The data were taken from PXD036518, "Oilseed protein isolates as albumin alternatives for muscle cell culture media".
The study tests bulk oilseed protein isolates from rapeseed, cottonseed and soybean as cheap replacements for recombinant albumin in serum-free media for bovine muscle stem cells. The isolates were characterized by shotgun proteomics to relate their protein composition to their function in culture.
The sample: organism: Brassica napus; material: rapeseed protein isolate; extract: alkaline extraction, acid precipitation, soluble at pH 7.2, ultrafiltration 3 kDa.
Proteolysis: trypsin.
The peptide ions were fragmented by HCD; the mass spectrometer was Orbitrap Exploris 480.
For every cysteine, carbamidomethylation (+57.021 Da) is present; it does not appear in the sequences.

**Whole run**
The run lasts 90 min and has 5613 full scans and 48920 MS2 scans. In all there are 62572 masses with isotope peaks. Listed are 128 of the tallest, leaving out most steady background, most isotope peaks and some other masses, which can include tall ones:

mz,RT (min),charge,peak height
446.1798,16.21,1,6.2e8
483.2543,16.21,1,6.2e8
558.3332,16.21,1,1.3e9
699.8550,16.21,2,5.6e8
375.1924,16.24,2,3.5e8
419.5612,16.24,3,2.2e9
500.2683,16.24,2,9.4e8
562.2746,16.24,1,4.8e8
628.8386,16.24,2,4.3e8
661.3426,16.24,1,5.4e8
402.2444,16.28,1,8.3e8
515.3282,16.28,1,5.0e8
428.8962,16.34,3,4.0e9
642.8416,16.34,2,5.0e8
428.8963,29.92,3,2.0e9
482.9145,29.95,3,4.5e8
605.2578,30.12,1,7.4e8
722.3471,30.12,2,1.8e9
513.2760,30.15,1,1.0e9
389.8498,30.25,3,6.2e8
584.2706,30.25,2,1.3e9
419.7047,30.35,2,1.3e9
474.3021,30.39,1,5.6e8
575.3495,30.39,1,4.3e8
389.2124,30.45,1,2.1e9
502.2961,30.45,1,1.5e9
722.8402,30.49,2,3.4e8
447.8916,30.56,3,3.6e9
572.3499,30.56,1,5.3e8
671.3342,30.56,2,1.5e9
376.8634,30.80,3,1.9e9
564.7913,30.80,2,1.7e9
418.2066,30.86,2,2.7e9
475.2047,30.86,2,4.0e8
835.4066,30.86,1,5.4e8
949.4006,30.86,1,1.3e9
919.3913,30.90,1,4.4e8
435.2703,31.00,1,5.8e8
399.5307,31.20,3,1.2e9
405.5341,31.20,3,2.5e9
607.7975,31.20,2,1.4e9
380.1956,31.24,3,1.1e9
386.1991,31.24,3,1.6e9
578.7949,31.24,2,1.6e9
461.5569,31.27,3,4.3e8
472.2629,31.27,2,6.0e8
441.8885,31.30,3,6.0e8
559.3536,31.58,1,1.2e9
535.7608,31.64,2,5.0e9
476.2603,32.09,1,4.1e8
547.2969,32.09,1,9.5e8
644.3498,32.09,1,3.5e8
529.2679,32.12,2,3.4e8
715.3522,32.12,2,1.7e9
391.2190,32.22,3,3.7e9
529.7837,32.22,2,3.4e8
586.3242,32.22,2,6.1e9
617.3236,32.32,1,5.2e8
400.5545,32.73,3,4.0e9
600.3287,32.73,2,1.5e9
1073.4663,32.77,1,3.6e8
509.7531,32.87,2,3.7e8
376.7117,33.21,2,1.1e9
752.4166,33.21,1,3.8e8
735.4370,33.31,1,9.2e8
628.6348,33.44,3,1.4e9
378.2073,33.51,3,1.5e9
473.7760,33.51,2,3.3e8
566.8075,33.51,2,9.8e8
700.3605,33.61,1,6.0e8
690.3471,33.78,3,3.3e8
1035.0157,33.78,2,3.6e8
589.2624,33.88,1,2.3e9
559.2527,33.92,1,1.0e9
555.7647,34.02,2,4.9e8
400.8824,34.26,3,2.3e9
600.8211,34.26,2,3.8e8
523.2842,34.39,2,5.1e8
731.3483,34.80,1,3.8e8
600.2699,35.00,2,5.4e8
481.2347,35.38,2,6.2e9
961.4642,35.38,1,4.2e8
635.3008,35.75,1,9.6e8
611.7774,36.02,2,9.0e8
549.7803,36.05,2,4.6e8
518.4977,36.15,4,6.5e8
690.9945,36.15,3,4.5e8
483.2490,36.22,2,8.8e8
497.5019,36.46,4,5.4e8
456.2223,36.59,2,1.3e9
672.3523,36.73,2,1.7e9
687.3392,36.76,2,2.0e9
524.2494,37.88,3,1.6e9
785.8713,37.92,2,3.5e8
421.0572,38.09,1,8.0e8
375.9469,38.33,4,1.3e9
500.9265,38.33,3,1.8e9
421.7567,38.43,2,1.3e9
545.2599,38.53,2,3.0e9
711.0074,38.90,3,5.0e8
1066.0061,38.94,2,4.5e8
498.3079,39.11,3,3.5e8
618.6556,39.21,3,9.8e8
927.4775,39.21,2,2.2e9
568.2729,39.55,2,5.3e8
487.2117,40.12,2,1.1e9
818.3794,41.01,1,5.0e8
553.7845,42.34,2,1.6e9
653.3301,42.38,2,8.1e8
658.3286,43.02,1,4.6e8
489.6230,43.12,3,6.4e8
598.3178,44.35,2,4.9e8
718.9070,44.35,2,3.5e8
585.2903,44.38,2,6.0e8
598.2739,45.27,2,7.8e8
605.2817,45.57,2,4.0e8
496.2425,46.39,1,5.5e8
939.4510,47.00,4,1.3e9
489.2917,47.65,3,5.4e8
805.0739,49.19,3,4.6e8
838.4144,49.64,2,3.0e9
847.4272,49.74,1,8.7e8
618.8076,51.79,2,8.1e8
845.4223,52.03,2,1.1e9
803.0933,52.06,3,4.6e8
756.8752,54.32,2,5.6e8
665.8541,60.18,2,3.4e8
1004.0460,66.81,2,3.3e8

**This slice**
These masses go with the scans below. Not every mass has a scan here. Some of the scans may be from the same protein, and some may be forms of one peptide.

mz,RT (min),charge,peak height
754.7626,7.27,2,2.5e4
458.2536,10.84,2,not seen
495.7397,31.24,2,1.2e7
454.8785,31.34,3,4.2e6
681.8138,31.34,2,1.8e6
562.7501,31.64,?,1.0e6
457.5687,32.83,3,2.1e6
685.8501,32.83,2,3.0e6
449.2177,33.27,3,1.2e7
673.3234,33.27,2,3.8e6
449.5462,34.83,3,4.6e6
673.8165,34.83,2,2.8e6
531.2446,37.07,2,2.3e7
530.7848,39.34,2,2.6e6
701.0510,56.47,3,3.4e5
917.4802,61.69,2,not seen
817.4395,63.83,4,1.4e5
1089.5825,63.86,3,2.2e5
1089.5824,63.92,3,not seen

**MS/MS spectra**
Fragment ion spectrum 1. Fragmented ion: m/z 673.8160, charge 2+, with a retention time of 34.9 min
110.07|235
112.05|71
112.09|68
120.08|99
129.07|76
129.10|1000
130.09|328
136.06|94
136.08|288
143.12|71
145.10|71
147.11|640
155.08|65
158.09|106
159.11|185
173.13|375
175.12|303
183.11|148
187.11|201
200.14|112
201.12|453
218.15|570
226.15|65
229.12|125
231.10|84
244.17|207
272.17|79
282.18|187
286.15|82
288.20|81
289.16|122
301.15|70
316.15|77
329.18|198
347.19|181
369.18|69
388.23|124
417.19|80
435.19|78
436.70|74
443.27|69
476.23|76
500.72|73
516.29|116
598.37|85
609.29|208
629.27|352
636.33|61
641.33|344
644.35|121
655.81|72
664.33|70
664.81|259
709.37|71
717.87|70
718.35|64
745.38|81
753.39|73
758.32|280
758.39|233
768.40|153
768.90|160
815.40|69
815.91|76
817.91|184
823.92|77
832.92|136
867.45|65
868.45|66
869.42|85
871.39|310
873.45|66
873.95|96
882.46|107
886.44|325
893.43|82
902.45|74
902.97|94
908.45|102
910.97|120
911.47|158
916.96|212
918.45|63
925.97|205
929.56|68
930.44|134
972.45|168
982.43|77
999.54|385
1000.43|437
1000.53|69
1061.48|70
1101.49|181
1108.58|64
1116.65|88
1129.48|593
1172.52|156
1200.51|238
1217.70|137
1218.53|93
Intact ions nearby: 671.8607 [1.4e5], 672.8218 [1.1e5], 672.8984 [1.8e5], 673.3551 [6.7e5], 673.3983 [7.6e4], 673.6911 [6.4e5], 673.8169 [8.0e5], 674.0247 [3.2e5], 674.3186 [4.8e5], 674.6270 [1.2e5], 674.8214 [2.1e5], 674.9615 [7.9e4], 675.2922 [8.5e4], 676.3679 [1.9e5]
Sequence: ERMPDELEEAK 99%
Source protein: Oleosin (HID58_010846, A0ABQ8DWM6)
Marked peaks:
- immonium R-NH3, 112.09
- y1-H2O, 129.10
- y1-NH3, 130.09
- y1, 147.11
- y2-H2O, 200.14
- y2-NH3, 201.12
- y2, 218.15
- b2, 286.15
- y3-H2O, 329.18
- y3, 347.19
- b3, 417.19
- y4, 476.23
- b8 2+, 500.72
- y10 2+, 609.29
- b5, 629.27
- precursor-H2O 2+, 664.81
- y6, 718.35
- b6, 758.32
- b7, 871.39
- y8, 930.44
- a8, 972.45
- b8-H2O, 982.43
- b8, 1000.43
- y9, 1061.48
- a9, 1101.49
- b9, 1129.48
- a10, 1172.52
- b10, 1200.51

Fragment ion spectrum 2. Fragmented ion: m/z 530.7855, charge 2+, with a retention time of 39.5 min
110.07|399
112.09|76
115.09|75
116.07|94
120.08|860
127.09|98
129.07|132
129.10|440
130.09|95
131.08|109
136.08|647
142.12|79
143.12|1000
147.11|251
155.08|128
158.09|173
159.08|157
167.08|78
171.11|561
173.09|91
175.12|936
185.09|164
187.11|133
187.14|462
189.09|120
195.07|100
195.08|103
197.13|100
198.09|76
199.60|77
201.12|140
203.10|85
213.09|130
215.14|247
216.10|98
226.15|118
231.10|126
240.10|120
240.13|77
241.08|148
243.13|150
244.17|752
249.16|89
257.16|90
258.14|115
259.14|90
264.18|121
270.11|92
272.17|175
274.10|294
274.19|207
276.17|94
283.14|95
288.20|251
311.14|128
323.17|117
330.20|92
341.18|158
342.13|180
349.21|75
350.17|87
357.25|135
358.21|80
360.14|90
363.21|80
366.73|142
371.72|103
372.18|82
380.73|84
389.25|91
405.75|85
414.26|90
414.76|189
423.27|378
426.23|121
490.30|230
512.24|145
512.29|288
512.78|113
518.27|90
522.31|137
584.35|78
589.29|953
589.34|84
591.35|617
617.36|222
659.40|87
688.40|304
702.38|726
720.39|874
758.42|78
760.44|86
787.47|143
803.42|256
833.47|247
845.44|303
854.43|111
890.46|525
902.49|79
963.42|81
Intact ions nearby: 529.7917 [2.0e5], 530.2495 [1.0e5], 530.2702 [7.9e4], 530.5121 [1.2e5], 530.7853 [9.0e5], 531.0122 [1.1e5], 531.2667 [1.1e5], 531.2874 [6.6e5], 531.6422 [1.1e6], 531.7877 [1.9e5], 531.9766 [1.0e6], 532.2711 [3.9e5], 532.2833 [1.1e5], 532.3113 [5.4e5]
Sequence: GLSTIGEEVR 90%
Marked peaks:
- immonium R-NH3, 112.09
- a2, 143.12
- y1-NH3, 158.09
- b2, 171.11
- y1, 175.12
- b3-H2O, 240.13
- y2-NH3, 257.16
- b3, 258.14
- y2, 274.19
- b4-H2O, 341.18
- y5, 589.29
- y6, 702.38
- y7, 803.42
- y8, 890.46

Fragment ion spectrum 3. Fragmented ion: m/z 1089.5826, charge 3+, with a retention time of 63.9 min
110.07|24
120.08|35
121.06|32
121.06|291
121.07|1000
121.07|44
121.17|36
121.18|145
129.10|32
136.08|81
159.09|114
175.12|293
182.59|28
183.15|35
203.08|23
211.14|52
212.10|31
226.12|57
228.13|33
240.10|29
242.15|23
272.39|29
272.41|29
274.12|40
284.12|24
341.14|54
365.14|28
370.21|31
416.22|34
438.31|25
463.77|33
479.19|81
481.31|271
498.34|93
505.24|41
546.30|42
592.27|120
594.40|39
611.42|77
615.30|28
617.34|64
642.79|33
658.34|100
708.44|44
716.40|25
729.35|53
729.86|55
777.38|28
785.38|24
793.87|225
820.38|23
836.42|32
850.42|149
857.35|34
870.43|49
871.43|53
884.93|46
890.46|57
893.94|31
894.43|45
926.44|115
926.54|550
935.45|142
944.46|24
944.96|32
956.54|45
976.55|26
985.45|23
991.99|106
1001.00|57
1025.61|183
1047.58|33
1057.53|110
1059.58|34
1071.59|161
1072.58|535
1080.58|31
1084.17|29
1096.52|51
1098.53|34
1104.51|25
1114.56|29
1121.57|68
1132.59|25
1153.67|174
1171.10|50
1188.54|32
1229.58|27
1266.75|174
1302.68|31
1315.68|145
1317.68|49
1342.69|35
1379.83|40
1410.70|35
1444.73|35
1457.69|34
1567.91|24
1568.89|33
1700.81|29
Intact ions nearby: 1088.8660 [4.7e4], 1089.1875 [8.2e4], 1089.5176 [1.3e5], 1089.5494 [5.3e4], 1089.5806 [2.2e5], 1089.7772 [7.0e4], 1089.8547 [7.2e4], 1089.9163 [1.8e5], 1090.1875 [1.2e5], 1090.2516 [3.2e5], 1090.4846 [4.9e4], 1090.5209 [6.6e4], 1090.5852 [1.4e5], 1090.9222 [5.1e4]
Sequence: GGIVHPHTSVEDLDELSTLLQVPLVAGTVNR 99%
Source protein: Eukaryotic translation initiation factor 6 (EIF6, A0ABQ8DGI3)
Marked peaks:
- immonium H, 110.07
- y1, 175.12
- b3, 228.13
- y9 2+, 463.77
- y5, 546.30
- b12 2+, 615.30
- y6, 617.34
- y7, 716.40
- b14 2+, 729.35
- b14 2+ M+1, 729.86
- b15 2+, 793.87
- b16 2+, 850.42
- b17-H2O 2+, 884.93
- b17 2+, 893.94
- b17 2+ M+1, 894.43
- y9, 926.54
- b18-H2O 2+, 935.45
- b18 2+, 944.46
- b18 2+ M+1, 944.96
- b19-H2O 2+, 991.99
- b19 2+, 1001.00
- y10, 1025.61
- b20 2+, 1057.53
- b11, 1114.56
- b21 2+, 1121.57
- y11, 1153.67
- b22 2+, 1171.10
- b12, 1229.58
- y12, 1266.75
- b13, 1342.69
- y13, 1379.83
- b14, 1457.69
- y15, 1567.91

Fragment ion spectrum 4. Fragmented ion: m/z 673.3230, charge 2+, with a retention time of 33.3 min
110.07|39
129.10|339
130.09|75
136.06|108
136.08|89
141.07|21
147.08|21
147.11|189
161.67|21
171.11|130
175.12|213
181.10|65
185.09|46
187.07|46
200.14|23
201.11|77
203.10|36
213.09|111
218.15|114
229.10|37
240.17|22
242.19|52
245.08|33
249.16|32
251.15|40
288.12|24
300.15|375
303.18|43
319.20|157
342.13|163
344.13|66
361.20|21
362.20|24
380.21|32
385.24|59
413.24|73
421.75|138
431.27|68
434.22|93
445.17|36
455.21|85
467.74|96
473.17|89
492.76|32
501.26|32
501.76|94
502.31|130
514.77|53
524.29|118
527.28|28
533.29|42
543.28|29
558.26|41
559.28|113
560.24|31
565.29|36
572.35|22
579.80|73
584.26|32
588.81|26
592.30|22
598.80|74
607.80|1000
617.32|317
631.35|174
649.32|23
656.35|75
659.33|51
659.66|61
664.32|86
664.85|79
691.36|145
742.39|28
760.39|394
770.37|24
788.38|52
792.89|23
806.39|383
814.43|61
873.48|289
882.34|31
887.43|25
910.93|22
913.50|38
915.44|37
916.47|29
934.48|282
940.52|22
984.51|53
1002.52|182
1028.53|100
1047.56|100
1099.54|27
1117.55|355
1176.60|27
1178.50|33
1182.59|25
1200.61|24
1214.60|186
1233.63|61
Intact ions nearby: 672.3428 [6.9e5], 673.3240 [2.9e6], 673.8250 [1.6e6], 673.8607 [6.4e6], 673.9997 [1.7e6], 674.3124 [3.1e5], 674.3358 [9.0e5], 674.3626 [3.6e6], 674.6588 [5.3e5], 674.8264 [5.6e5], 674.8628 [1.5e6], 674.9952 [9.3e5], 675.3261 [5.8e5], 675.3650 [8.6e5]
Sequence: MPDELEEAKQR 99%
Source protein: Oleosin (HID58_010846, A0ABQ8DWM6)
Marked peaks:
- y1, 175.12
- a2, 201.11
- b2, 229.10
- y2, 303.18
- int(PDE), 342.13
- b3, 344.13
- y3, 431.27
- a4, 445.17
- int(PDEL), 455.21
- b4, 473.17
- y8-H2O 2+, 492.76
- y8 2+, 501.76
- y4, 502.31
- y9 2+, 559.28
- int(PDELE), 584.26
- y10-H2O 2+, 598.80
- y10 2+, 607.80
- y5, 631.35
- precursor-H2O 2+, 664.32
- y6-H2O, 742.39
- y6, 760.39
- y7, 873.48
- y8-H2O, 984.51
- y8, 1002.52
- y9-H2O, 1099.54
- y9, 1117.55
- y10, 1214.60
Likely co-fragmented peptide: IGELKDSAVDTAK/2 at m/z 673.86, with y1 147.11, b2 171.11, y2 218.15, b3 300.15, y3 319.20, b4 413.24, y4 434.22, y5 533.29, y7 691.36, y8 806.39, b8 814.43, b9 913.50, y9 934.48, b10 1028.53, y10 1047.56, b12 1200.61, y12 1233.63

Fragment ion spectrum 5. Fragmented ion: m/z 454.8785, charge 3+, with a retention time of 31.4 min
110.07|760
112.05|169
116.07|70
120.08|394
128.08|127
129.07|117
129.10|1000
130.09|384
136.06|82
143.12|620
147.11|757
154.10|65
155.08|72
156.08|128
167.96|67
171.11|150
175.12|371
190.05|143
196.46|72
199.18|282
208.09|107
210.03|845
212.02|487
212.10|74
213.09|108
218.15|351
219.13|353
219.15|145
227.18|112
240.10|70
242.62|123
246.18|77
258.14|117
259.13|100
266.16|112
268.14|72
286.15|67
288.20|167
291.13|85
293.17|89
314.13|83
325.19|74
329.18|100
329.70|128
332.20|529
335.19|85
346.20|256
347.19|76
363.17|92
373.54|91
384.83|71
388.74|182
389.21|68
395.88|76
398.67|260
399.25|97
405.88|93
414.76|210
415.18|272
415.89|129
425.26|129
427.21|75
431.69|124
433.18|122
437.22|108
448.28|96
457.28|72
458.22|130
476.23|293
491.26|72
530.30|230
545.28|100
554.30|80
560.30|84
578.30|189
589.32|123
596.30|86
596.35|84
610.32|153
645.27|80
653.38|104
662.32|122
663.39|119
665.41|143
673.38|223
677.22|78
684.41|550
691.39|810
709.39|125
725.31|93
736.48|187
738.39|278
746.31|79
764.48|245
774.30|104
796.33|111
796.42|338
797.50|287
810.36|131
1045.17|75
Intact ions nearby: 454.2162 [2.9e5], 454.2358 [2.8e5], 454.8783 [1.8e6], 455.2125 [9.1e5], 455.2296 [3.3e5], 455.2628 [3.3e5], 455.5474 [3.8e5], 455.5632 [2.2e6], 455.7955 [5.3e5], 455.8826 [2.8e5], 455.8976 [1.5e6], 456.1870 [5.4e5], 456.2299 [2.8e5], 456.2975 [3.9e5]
Relative to scan 1, this peptide measures about 16.00 Da heavier. Shared peaks include that scan's b2, y1, y2, y3 and y4. Shifted by that mass: that scan's b3 to 433.18, b5 to 645.27, b6 to 774.30.
Sequence: ERM(+15.99)PDELEEAK 99%
Source protein: Oleosin (HID58_010846, A0ABQ8DWM6)
Marked peaks:
- y1-H2O, 129.10
- y1-NH3, 130.09
- y1, 147.11
- b3-H2O 2+, 208.09
- y2, 218.15
- b2-H2O, 268.14
- b2, 286.15
- b5-H2O 2+, 314.13
- y3-H2O, 329.18
- y3, 347.19
- b3-H2O, 415.18
- b3, 433.18
- y4-H2O, 458.22
- y4, 476.23
- y5, 589.32
- b5, 645.27
- a6, 746.31
- b6, 774.30

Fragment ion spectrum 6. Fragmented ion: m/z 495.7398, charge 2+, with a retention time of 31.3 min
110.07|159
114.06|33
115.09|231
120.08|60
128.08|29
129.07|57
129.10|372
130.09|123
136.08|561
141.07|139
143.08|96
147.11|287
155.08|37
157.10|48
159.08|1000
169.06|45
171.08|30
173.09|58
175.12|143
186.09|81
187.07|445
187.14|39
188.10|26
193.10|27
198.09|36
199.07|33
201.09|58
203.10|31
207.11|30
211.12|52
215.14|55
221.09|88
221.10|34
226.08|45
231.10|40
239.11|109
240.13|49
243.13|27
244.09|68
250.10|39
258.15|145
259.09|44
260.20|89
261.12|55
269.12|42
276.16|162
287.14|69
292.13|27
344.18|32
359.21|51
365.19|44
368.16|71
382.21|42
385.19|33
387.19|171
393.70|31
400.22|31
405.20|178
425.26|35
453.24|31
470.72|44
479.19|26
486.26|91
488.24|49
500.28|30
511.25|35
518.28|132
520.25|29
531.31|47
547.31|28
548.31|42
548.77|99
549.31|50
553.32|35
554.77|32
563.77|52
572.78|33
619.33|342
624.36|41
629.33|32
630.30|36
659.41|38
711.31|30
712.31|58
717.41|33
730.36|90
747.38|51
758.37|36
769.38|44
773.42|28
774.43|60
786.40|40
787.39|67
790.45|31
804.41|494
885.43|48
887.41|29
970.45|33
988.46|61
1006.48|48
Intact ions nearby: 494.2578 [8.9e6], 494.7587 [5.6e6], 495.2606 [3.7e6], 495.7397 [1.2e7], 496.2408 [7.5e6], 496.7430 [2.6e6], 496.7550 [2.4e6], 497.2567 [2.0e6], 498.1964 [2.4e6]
Sequence: DAGQTIEEK 99%
Source protein: Oleosin (HID58_010846, A0ABQ8DWM6)
Marked peaks:
- int(AG), 129.07
- y1-H2O, 129.10
- y1-NH3, 130.09
- y1, 147.11
- a2, 159.08
- b2-H2O, 169.06
- int(GQ), 186.09
- b2, 187.07
- int(TI-CO), 187.14
- int(TI), 215.14
- b3-H2O, 226.08
- int(EE-CO), 231.10
- int(IE), 243.13
- b3, 244.09
- y2-H2O, 258.15
- int(EE), 259.09
- int(GQT-H2O), 269.12
- y2, 276.16
- int(GQT), 287.14
- int(TIE), 344.18
- y6-H2O 2+, 365.19
- y3-H2O, 387.19
- y7-H2O 2+, 393.70
- int(GQTI), 400.22
- y3, 405.20
- y4, 518.28
- y5, 619.33
- y6-NH3, 730.36
- y6, 747.38
- y7-H2O, 786.40
- y7-NH3, 787.39
- y7, 804.41

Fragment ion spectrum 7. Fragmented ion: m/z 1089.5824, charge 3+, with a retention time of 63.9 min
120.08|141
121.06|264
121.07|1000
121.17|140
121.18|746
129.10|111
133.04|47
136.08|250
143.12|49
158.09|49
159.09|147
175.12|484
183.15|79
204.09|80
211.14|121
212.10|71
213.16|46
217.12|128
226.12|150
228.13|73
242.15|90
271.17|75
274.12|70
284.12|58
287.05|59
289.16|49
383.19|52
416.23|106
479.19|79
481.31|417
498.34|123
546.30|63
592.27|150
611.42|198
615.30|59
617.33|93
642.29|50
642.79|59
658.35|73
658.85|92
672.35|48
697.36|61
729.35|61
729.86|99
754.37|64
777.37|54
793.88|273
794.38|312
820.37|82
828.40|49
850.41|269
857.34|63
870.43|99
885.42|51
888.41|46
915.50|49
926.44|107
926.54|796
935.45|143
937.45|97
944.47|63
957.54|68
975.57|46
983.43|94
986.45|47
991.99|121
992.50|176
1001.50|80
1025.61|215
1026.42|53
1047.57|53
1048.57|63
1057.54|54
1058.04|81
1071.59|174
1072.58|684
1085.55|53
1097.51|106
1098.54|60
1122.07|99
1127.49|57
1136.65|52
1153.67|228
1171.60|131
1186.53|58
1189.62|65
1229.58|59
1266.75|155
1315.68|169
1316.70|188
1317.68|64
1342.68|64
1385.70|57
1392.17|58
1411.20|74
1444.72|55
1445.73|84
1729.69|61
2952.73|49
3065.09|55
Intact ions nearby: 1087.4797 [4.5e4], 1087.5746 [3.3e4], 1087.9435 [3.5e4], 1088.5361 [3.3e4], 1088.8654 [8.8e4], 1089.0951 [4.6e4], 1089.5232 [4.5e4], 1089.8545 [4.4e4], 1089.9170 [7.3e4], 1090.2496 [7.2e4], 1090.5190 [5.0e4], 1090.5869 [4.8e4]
Same precursor as scan 3 and at about the same time. Recurring here: scan 3's b20 2+, y1, y5, y6, y9, y10, y11 and y12.
Sequence: GGIVHPHTSVEDLDELSTLLQVPLVAGTVNR 99%
Source protein: Eukaryotic translation initiation factor 6 (EIF6, A0ABQ8DGI3)
Marked peaks:
- y1-NH3, 158.09
- y1, 175.12
- b3, 228.13
- y2, 289.16
- y5, 546.30
- b12 2+, 615.30
- y6, 617.33
- b14 2+, 729.35
- b14 2+ M+1, 729.86
- b15 2+, 793.88
- b15 2+ M+1, 794.38
- b16 2+, 850.41
- y9, 926.54
- b18-H2O 2+, 935.45
- b19-H2O 2+, 991.99
- b19-H2O 2+ M+1, 992.50
- y10, 1025.61
- b20 2+, 1057.54
- b20 2+ M+1, 1058.04
- y11-NH3, 1136.65
- y11, 1153.67
- b12, 1229.58
- y12, 1266.75
- b25-H2O 2+, 1316.70
- b13, 1342.68

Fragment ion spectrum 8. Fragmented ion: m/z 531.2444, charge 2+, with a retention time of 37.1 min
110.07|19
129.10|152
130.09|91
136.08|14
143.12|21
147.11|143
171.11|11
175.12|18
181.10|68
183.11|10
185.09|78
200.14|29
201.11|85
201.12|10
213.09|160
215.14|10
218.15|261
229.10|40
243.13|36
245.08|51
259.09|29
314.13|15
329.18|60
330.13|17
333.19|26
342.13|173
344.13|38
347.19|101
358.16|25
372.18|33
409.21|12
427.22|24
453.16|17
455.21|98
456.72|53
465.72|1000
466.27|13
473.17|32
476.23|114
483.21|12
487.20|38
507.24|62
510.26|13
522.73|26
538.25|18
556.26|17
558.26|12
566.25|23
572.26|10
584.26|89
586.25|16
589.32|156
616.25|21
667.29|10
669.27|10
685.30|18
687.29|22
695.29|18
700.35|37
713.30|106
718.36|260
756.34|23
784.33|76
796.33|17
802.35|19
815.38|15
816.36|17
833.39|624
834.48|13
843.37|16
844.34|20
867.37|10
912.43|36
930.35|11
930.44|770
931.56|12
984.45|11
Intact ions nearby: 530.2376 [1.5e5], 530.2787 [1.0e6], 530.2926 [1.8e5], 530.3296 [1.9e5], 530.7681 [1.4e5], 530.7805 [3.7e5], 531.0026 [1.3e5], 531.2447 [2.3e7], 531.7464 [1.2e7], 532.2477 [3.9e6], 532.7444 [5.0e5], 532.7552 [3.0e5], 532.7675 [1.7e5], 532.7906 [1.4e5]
Against scan 4, this peptide measures about 284.16 Da lighter. Recurring here: scan 4's b2, b3 and b4. Moved by the same mass: scan 4's y3 to 147.11 (y1 here), y4 to 218.15 (y2 here), y5 to 347.19 (y3 here), y6 to 476.23 (y4 here), y7 to 589.32 (y5 here).
Sequence: MPDELEEAK 99%
Source protein: Oleosin (HID58_010846, A0ABQ8DWM6)
Marked peaks:
- y1-H2O, 129.10
- y1-NH3, 130.09
- y1, 147.11
- int(PD-CO), 185.09
- y2-H2O, 200.14
- a2, 201.11
- y2-NH3, 201.12
- int(PD), 213.09
- int(EL-CO), 215.14
- y2, 218.15
- b2, 229.10
- int(EL), 243.13
- int(DE), 245.08
- int(EE), 259.09
- y3-H2O, 329.18
- int(EEA), 330.13
- int(PDE), 342.13
- b3, 344.13
- y3, 347.19
- int(DEL), 358.16
- int(ELE), 372.18
- int(PDEL), 455.21
- y8-H2O 2+, 456.72
- y8 2+, 465.72
- b4, 473.17
- y4, 476.23
- int(DELE), 487.20
- precursor-NH3 2+, 522.73
- a5, 558.26
- int(PDELE), 584.26
- b5, 586.25
- y5, 589.32
- y6-H2O, 700.35
- int(PDELEE), 713.30
- y6, 718.36
- y7-H2O, 815.38
- y7-NH3, 816.36
- y7, 833.39
- b7, 844.34
- y8-H2O, 912.43
- y8, 930.44

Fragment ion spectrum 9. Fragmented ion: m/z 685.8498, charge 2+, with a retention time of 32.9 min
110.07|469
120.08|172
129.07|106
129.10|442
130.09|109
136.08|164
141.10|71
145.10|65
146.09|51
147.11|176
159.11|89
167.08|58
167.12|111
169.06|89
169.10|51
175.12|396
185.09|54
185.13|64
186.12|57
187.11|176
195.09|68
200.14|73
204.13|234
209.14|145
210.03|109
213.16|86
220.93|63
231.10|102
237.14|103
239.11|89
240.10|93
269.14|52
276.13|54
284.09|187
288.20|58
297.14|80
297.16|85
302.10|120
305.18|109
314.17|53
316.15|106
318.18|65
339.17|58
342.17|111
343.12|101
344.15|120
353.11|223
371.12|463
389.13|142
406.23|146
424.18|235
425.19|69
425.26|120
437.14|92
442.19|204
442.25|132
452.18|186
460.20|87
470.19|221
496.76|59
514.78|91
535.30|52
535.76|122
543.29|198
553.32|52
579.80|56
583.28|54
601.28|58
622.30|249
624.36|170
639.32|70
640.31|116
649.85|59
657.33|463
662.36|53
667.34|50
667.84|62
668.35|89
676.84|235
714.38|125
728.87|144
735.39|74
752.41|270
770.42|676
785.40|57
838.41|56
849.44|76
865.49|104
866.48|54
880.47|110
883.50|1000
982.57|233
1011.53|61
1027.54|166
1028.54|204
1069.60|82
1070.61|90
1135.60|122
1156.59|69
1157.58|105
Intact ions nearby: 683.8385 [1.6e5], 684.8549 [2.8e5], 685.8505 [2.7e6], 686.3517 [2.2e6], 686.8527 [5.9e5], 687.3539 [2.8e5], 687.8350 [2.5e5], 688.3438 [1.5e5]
Sequence: EGDSVLINHTTGK 99%
Source protein: Fe2OG dioxygenase domain-containing protein (HID58_017041, A0ABQ8D5Z3)
Marked peaks:
- immonium H, 110.07
- y1-H2O, 129.10
- y1-NH3, 130.09
- y1, 147.11
- b2-H2O, 169.06
- y2-H2O, 186.12
- y2-NH3, 187.11
- y2, 204.13
- int(VL), 213.16
- int(HT), 239.11
- b3-H2O, 284.09
- b3, 302.10
- y3, 305.18
- b4-H2O, 371.12
- b4, 389.13
- y4, 406.23
- y8 2+, 442.25
- b5-H2O, 470.19
- y10 2+, 535.30
- y5, 543.29
- b6, 601.28
- y6-H2O, 639.32
- y6-NH3, 640.31
- y6, 657.33
- precursor-H2O 2+, 676.84
- y7-H2O, 752.41
- y7, 770.42
- y8-H2O, 865.49
- y8-NH3, 866.48
- y8, 883.50
- y9, 982.57
- y10, 1069.60
- y10 M+1, 1070.61

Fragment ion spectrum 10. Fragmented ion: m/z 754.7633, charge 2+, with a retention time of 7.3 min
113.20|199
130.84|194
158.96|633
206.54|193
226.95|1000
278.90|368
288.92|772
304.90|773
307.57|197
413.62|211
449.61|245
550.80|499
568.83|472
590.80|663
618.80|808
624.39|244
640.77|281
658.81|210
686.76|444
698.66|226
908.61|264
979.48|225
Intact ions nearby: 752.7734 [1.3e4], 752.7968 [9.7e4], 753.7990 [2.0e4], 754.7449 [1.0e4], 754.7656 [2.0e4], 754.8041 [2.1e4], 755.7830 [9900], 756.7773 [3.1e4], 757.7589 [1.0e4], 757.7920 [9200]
Sequence: unknown

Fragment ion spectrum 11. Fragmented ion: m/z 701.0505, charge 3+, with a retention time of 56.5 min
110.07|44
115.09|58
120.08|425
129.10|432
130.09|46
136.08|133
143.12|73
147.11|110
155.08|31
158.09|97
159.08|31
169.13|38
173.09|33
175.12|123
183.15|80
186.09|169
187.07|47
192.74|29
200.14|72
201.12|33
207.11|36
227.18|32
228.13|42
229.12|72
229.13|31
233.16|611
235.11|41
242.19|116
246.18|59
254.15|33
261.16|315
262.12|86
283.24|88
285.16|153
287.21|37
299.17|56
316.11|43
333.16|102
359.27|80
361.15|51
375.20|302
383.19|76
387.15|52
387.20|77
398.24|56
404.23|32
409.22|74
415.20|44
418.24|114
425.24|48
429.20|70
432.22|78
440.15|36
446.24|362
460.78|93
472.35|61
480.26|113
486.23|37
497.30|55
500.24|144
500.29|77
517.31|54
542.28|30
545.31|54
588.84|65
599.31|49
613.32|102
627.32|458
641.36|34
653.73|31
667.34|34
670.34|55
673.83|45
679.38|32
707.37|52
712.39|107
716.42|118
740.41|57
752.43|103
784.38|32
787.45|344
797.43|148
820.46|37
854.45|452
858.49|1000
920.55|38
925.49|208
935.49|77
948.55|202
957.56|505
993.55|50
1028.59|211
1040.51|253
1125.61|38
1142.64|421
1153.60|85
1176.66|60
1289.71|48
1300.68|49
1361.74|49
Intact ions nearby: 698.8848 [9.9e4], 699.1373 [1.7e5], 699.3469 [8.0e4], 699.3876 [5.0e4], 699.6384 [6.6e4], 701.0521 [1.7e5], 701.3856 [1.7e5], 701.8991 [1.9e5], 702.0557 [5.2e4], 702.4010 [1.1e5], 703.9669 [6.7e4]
Sequence: LKPIGDAGPVIDAGGIFAYAR 99%
Source protein: a variant or close relative of Fe2OG dioxygenase domain-containing protein (HID58_017041, A0ABQ8D5Z3)
Marked peaks:
- immonium F, 120.08
- immonium Y, 136.08
- y1-NH3, 158.09
- y1, 175.12
- int(AGG), 186.09
- int(GGI), 228.13
- y2-NH3, 229.13
- b2, 242.19
- int(AGGI), 299.17
- int(PIGD), 383.19
- y3, 409.22
- b9 2+, 425.24
- y4, 480.26
- b12 2+, 588.84
- y5, 627.32
- y6, 740.41
- b8, 752.43
- y7, 797.43
- y8, 854.45
- a10, 920.55
- y9, 925.49
- b10, 948.55
- y10, 1040.51
- y11, 1153.60
- b12, 1176.66
- b15, 1361.74
Likely co-fragmented peptide: LFNAVAAEDLIVK/2 at m/z 701.90, with y1 147.11, y2 246.18, b2 261.16, y3 359.27, b3 375.20, b4 446.24, y4 472.35, b5 545.31, y6 716.42, y7 787.45, y8 858.49, y9 957.56, y10 1028.59, y11 1142.64, y12 1289.71

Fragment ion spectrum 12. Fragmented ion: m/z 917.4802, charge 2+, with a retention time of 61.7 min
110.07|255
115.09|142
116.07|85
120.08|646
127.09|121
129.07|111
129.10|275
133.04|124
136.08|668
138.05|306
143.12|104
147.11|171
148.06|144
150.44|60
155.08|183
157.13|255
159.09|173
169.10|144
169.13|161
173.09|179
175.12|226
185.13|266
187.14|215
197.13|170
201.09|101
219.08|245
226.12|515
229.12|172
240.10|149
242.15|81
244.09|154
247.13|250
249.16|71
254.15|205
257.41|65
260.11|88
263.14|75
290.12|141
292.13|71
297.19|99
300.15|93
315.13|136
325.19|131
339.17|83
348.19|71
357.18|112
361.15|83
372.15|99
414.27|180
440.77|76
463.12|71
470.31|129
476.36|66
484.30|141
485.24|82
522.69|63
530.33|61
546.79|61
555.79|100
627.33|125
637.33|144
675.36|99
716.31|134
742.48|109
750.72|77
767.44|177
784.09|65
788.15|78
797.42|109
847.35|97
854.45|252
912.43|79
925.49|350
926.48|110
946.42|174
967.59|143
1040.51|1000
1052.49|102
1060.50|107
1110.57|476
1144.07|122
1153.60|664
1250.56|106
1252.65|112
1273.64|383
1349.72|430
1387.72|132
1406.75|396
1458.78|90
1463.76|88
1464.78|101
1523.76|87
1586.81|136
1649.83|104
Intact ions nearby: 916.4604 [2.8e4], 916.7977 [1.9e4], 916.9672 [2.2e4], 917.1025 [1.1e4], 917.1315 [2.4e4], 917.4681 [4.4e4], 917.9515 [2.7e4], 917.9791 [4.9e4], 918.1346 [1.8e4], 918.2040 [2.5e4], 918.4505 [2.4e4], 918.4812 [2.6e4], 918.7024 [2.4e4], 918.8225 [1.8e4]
Sequence: AIGDAGPVIDAGGIFAYAR 99%
Source protein: Fe2OG dioxygenase domain-containing protein (HID58_017041, A0ABQ8D5Z3)
Marked peaks:
- immonium F, 120.08
- immonium Y, 136.08
- a2, 157.13
- y1, 175.12
- b2, 185.13
- int(AGP), 226.12
- b3, 242.15
- int(GDA), 244.09
- int(GPV), 254.15
- int(IDA), 300.15
- int(AGPV), 325.19
- b4-H2O, 339.17
- b4, 357.18
- b6, 485.24
- y5, 627.33
- y13 2+, 675.36
- y8, 854.45
- y9, 925.49
- y10, 1040.51
- y11, 1153.60
- y13, 1349.72
- y14, 1406.75
- y17, 1649.83

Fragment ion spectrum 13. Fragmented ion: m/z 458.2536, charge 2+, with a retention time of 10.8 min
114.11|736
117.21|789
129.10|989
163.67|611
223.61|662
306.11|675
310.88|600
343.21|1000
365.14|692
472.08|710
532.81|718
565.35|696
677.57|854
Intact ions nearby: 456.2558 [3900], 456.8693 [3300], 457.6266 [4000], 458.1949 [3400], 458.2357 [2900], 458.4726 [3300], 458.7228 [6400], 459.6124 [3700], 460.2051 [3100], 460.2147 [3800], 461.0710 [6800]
Sequence: no confident match

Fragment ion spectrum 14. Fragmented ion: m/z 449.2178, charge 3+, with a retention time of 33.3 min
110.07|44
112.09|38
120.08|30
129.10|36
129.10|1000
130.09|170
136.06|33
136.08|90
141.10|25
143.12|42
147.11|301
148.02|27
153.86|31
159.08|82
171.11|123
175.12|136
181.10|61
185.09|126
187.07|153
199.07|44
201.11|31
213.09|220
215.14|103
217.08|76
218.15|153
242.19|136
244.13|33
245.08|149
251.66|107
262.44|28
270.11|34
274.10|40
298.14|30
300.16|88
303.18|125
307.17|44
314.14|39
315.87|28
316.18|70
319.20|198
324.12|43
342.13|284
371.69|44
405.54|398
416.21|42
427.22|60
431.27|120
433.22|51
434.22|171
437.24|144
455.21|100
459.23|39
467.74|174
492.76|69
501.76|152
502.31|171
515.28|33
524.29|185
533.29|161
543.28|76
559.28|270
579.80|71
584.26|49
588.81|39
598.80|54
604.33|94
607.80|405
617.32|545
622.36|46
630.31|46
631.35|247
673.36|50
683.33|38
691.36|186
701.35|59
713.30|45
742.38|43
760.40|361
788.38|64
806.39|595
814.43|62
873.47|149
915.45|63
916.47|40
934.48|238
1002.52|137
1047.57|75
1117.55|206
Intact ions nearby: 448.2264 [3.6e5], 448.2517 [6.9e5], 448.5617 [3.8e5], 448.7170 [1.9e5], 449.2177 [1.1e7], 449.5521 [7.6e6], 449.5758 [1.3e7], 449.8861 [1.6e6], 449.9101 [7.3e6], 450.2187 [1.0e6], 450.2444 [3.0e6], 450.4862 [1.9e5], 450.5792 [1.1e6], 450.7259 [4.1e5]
Same neutral mass as scan 4, in a different charge state and at about the same time. Shared peaks include scan 4's y5, y6, y7, y8, y8 2+, y9, y9 2+ and y10 2+.
Sequence: MPDELEEAKQR 99%
Source protein: Oleosin (HID58_010846, A0ABQ8DWM6)
Marked peaks:
- immonium R-NH3, 112.09
- y1, 175.12
- a2, 201.11
- y4 2+, 251.66
- y2, 303.18
- y5-H2O 2+, 307.17
- y5 2+, 316.18
- int(PDE-H2O), 324.12
- int(PDE), 342.13
- y6-H2O 2+, 371.69
- y10 3+, 405.54
- y3, 431.27
- y7 2+, 437.24
- int(PDEL), 455.21
- y8-H2O 2+, 492.76
- y8 2+, 501.76
- y4, 502.31
- y9 2+, 559.28
- int(PDELE), 584.26
- y10-H2O 2+, 598.80
- y10 2+, 607.80
- y5, 631.35
- int(PDELEE), 713.30
- y6-H2O, 742.38
- y6, 760.40
- y7, 873.47
- y8, 1002.52
- y9, 1117.55
Likely co-fragmented peptide: IGELKDSAVDTAK/3 at m/z 449.58, with y1 147.11, b2 171.11, y2 218.15, b3 300.16, y3 319.20, y4 434.22, y5 533.29, y7 691.36, y8 806.39, b8 814.43, y9 934.48, y10 1047.57

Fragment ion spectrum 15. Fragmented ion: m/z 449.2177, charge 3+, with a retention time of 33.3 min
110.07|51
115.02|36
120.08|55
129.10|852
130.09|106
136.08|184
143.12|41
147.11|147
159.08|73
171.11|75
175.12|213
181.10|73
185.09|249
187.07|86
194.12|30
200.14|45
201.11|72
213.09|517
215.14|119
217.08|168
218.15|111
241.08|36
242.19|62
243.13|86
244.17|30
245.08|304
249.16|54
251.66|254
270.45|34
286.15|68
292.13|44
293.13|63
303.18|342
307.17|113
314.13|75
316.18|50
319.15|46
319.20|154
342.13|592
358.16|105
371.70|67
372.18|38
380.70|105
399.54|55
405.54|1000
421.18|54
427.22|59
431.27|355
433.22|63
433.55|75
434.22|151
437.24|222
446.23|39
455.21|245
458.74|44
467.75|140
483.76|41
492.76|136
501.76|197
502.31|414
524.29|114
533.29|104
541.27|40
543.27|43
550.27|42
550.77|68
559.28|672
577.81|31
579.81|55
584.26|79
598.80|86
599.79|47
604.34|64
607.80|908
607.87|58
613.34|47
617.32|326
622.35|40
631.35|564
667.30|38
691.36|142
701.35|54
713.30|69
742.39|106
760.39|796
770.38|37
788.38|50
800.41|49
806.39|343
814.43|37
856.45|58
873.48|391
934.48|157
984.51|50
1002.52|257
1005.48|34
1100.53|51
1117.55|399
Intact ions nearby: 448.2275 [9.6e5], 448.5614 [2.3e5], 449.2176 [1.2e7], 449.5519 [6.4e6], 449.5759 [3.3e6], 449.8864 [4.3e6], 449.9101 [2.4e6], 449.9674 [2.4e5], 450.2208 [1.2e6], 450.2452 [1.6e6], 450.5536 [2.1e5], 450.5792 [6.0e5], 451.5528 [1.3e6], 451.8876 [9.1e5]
The same neutral mass as scan 4, in a different charge state and at about the same time. Recurring here: that scan's y5, y6, y7, y8, y8 2+, y9, y9 2+ and y10 2+.
Sequence: MPDELEEAKQR 99%
Source protein: Oleosin (HID58_010846, A0ABQ8DWM6)
Marked peaks:
- y1, 175.12
- int(PD-CO), 185.09
- int(AK), 200.14
- a2, 201.11
- int(PD), 213.09
- int(EL-CO), 215.14
- int(DE-CO), 217.08
- int(EL), 243.13
- int(DE), 245.08
- y4 2+, 251.66
- y2-NH3, 286.15
- y2, 303.18
- y5-H2O 2+, 307.17
- y5 2+, 316.18
- int(PDE), 342.13
- int(DEL), 358.16
- y6-H2O 2+, 371.70
- int(ELE), 372.18
- y6 2+, 380.70
- y10 3+, 405.54
- y3, 431.27
- y7 2+, 437.24
- int(PDEL), 455.21
- y8-H2O 2+, 492.76
- y8 2+, 501.76
- y4, 502.31
- y9-H2O 2+, 550.27
- y9-NH3 2+, 550.77
- y9 2+, 559.28
- int(PDELE), 584.26
- y10-H2O 2+, 598.80
- y10 2+, 607.80
- y5-H2O, 613.34
- y5, 631.35
- int(PDELEE), 713.30
- y6-H2O, 742.39
- y6, 760.39
- y7-NH3, 856.45
- y7, 873.48
- y8-H2O, 984.51
- y8, 1002.52
- y9, 1117.55
Likely co-fragmented peptide: IGELKDSAVDTAK/3 at m/z 449.58, with y1 147.11, b2 171.11, y2 218.15, y3 319.20, y4 434.22, y5 533.29, y7 691.36, y8 806.39, b8 814.43, y9 934.48

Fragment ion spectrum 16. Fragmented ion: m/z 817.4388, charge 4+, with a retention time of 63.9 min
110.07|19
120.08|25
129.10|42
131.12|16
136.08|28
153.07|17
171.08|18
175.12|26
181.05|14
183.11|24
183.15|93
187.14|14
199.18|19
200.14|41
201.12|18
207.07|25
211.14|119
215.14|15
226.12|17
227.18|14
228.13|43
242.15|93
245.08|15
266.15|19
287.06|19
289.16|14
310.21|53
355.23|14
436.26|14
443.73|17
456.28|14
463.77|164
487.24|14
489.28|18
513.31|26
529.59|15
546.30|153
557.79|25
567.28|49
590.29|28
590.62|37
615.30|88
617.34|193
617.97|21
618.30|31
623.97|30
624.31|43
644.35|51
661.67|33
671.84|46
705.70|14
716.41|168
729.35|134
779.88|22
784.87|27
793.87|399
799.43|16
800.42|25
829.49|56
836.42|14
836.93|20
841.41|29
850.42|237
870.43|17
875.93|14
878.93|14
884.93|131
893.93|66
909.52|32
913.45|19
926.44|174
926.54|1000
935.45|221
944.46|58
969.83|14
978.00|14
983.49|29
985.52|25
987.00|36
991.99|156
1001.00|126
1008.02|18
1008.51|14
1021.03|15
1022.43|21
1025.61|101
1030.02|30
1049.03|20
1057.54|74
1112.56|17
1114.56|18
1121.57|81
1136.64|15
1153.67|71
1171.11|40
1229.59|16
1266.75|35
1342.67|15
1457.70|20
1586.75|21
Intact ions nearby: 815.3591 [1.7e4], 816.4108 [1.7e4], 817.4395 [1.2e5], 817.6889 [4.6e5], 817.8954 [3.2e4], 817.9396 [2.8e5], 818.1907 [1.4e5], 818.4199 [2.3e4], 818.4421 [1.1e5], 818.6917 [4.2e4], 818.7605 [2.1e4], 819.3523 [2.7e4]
Same neutral mass as scan 3, at another charge and at about the same time. Recurring here: that scan's y5, y6, y7, y9, y9 2+, y10, y11 and y12.
Sequence: GGIVHPHTSVEDLDELSTLLQVPLVAGTVNR 99%
Source protein: Eukaryotic translation initiation factor 6 (EIF6, A0ABQ8DGI3)
Marked peaks:
- immonium H, 110.07
- y1, 175.12
- int(LS-H2O), 183.11
- int(PL-CO), 183.15
- int(TL-CO), 187.14
- int(LL-CO), 199.18
- a3, 200.14
- int(LS), 201.12
- int(PL), 211.14
- int(TL), 215.14
- int(LL), 227.18
- b3, 228.13
- int(LQ), 242.15
- int(ED), 245.08
- y2, 289.16
- int(VPL), 310.21
- int(LLQ), 355.23
- b9 2+, 443.73
- int(TLLQ), 456.28
- y9 2+, 463.77
- y4, 489.28
- y10 2+, 513.31
- b15 3+, 529.59
- y5, 546.30
- b11 2+, 557.79
- b16 3+, 567.28
- b12 2+, 615.30
- y6, 617.34
- b13 2+, 671.84
- y7, 716.41
- b14 2+, 729.35
- b15-H2O 2+, 784.87
- b15 2+, 793.87
- b8, 799.43
- y8, 829.49
- b16-H2O 2+, 841.41
- b16 2+, 850.42
- b17-H2O 2+, 884.93
- b17 2+, 893.93
- y9-NH3, 909.52
- y9, 926.54
- b18-H2O 2+, 935.45
- b18 2+, 944.46
- b10, 985.52
- b19-H2O 2+, 991.99
- b19 2+, 1001.00
- y10, 1025.61
- b20 2+, 1057.54
- b21-H2O 2+, 1112.56
- b11, 1114.56
- b21 2+, 1121.57
- y11-NH3, 1136.64
- y11, 1153.67
- b22 2+, 1171.11
- b12, 1229.59
- y12, 1266.75
- b13, 1342.67
- b14, 1457.70
- b15, 1586.75

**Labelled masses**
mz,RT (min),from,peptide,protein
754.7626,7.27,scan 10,unlabelled,-
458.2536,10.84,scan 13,unlabelled,-
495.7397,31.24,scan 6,DAGQTIEEK,Oleosin (A0ABQ8DWM6)
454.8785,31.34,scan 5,ERM(+15.99)PDELEEAK,Oleosin (A0ABQ8DWM6)
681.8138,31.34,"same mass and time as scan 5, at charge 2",ERM(+15.99)PDELEEAK,Oleosin (A0ABQ8DWM6)
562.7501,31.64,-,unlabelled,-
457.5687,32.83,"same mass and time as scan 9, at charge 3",EGDSVLINHTTGK,Fe2OG dioxygenase domain-containing protein (A0ABQ8D5Z3)
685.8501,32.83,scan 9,EGDSVLINHTTGK,Fe2OG dioxygenase domain-containing protein (A0ABQ8D5Z3)
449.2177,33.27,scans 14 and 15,MPDELEEAKQR,Oleosin (A0ABQ8DWM6)
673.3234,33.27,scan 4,MPDELEEAKQR,Oleosin (A0ABQ8DWM6)
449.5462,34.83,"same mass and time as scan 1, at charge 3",ERMPDELEEAK,Oleosin (A0ABQ8DWM6)
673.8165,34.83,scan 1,ERMPDELEEAK,Oleosin (A0ABQ8DWM6)
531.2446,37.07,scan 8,MPDELEEAK,Oleosin (A0ABQ8DWM6)
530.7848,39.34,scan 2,GLSTIGEEVR,-
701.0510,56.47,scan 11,LKPIGDAGPVIDAGGIFAYAR,a variant or close relative of Fe2OG dioxygenase domain-containing protein (A0ABQ8D5Z3)
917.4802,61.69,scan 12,AIGDAGPVIDAGGIFAYAR,Fe2OG dioxygenase domain-containing protein (A0ABQ8D5Z3)
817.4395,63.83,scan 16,GGIVHPHTSVEDLDELSTLLQVPLVAGTVNR,EIF6
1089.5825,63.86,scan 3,GGIVHPHTSVEDLDELSTLLQVPLVAGTVNR,EIF6
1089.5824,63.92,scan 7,GGIVHPHTSVEDLDELSTLLQVPLVAGTVNR,EIF6

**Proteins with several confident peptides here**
- Scans 1, 4, 5, 6, 8, 14 and 15: 4 peptides of Oleosin (HID58_010846, A0ABQ8DWM6). These scans cover residues 719-731 and 745-753 of its 793 residues.
- Scans 9, 11 and 12: 3 peptides of Fe2OG dioxygenase domain-containing protein (HID58_017041, A0ABQ8D5Z3) or of its close relatives.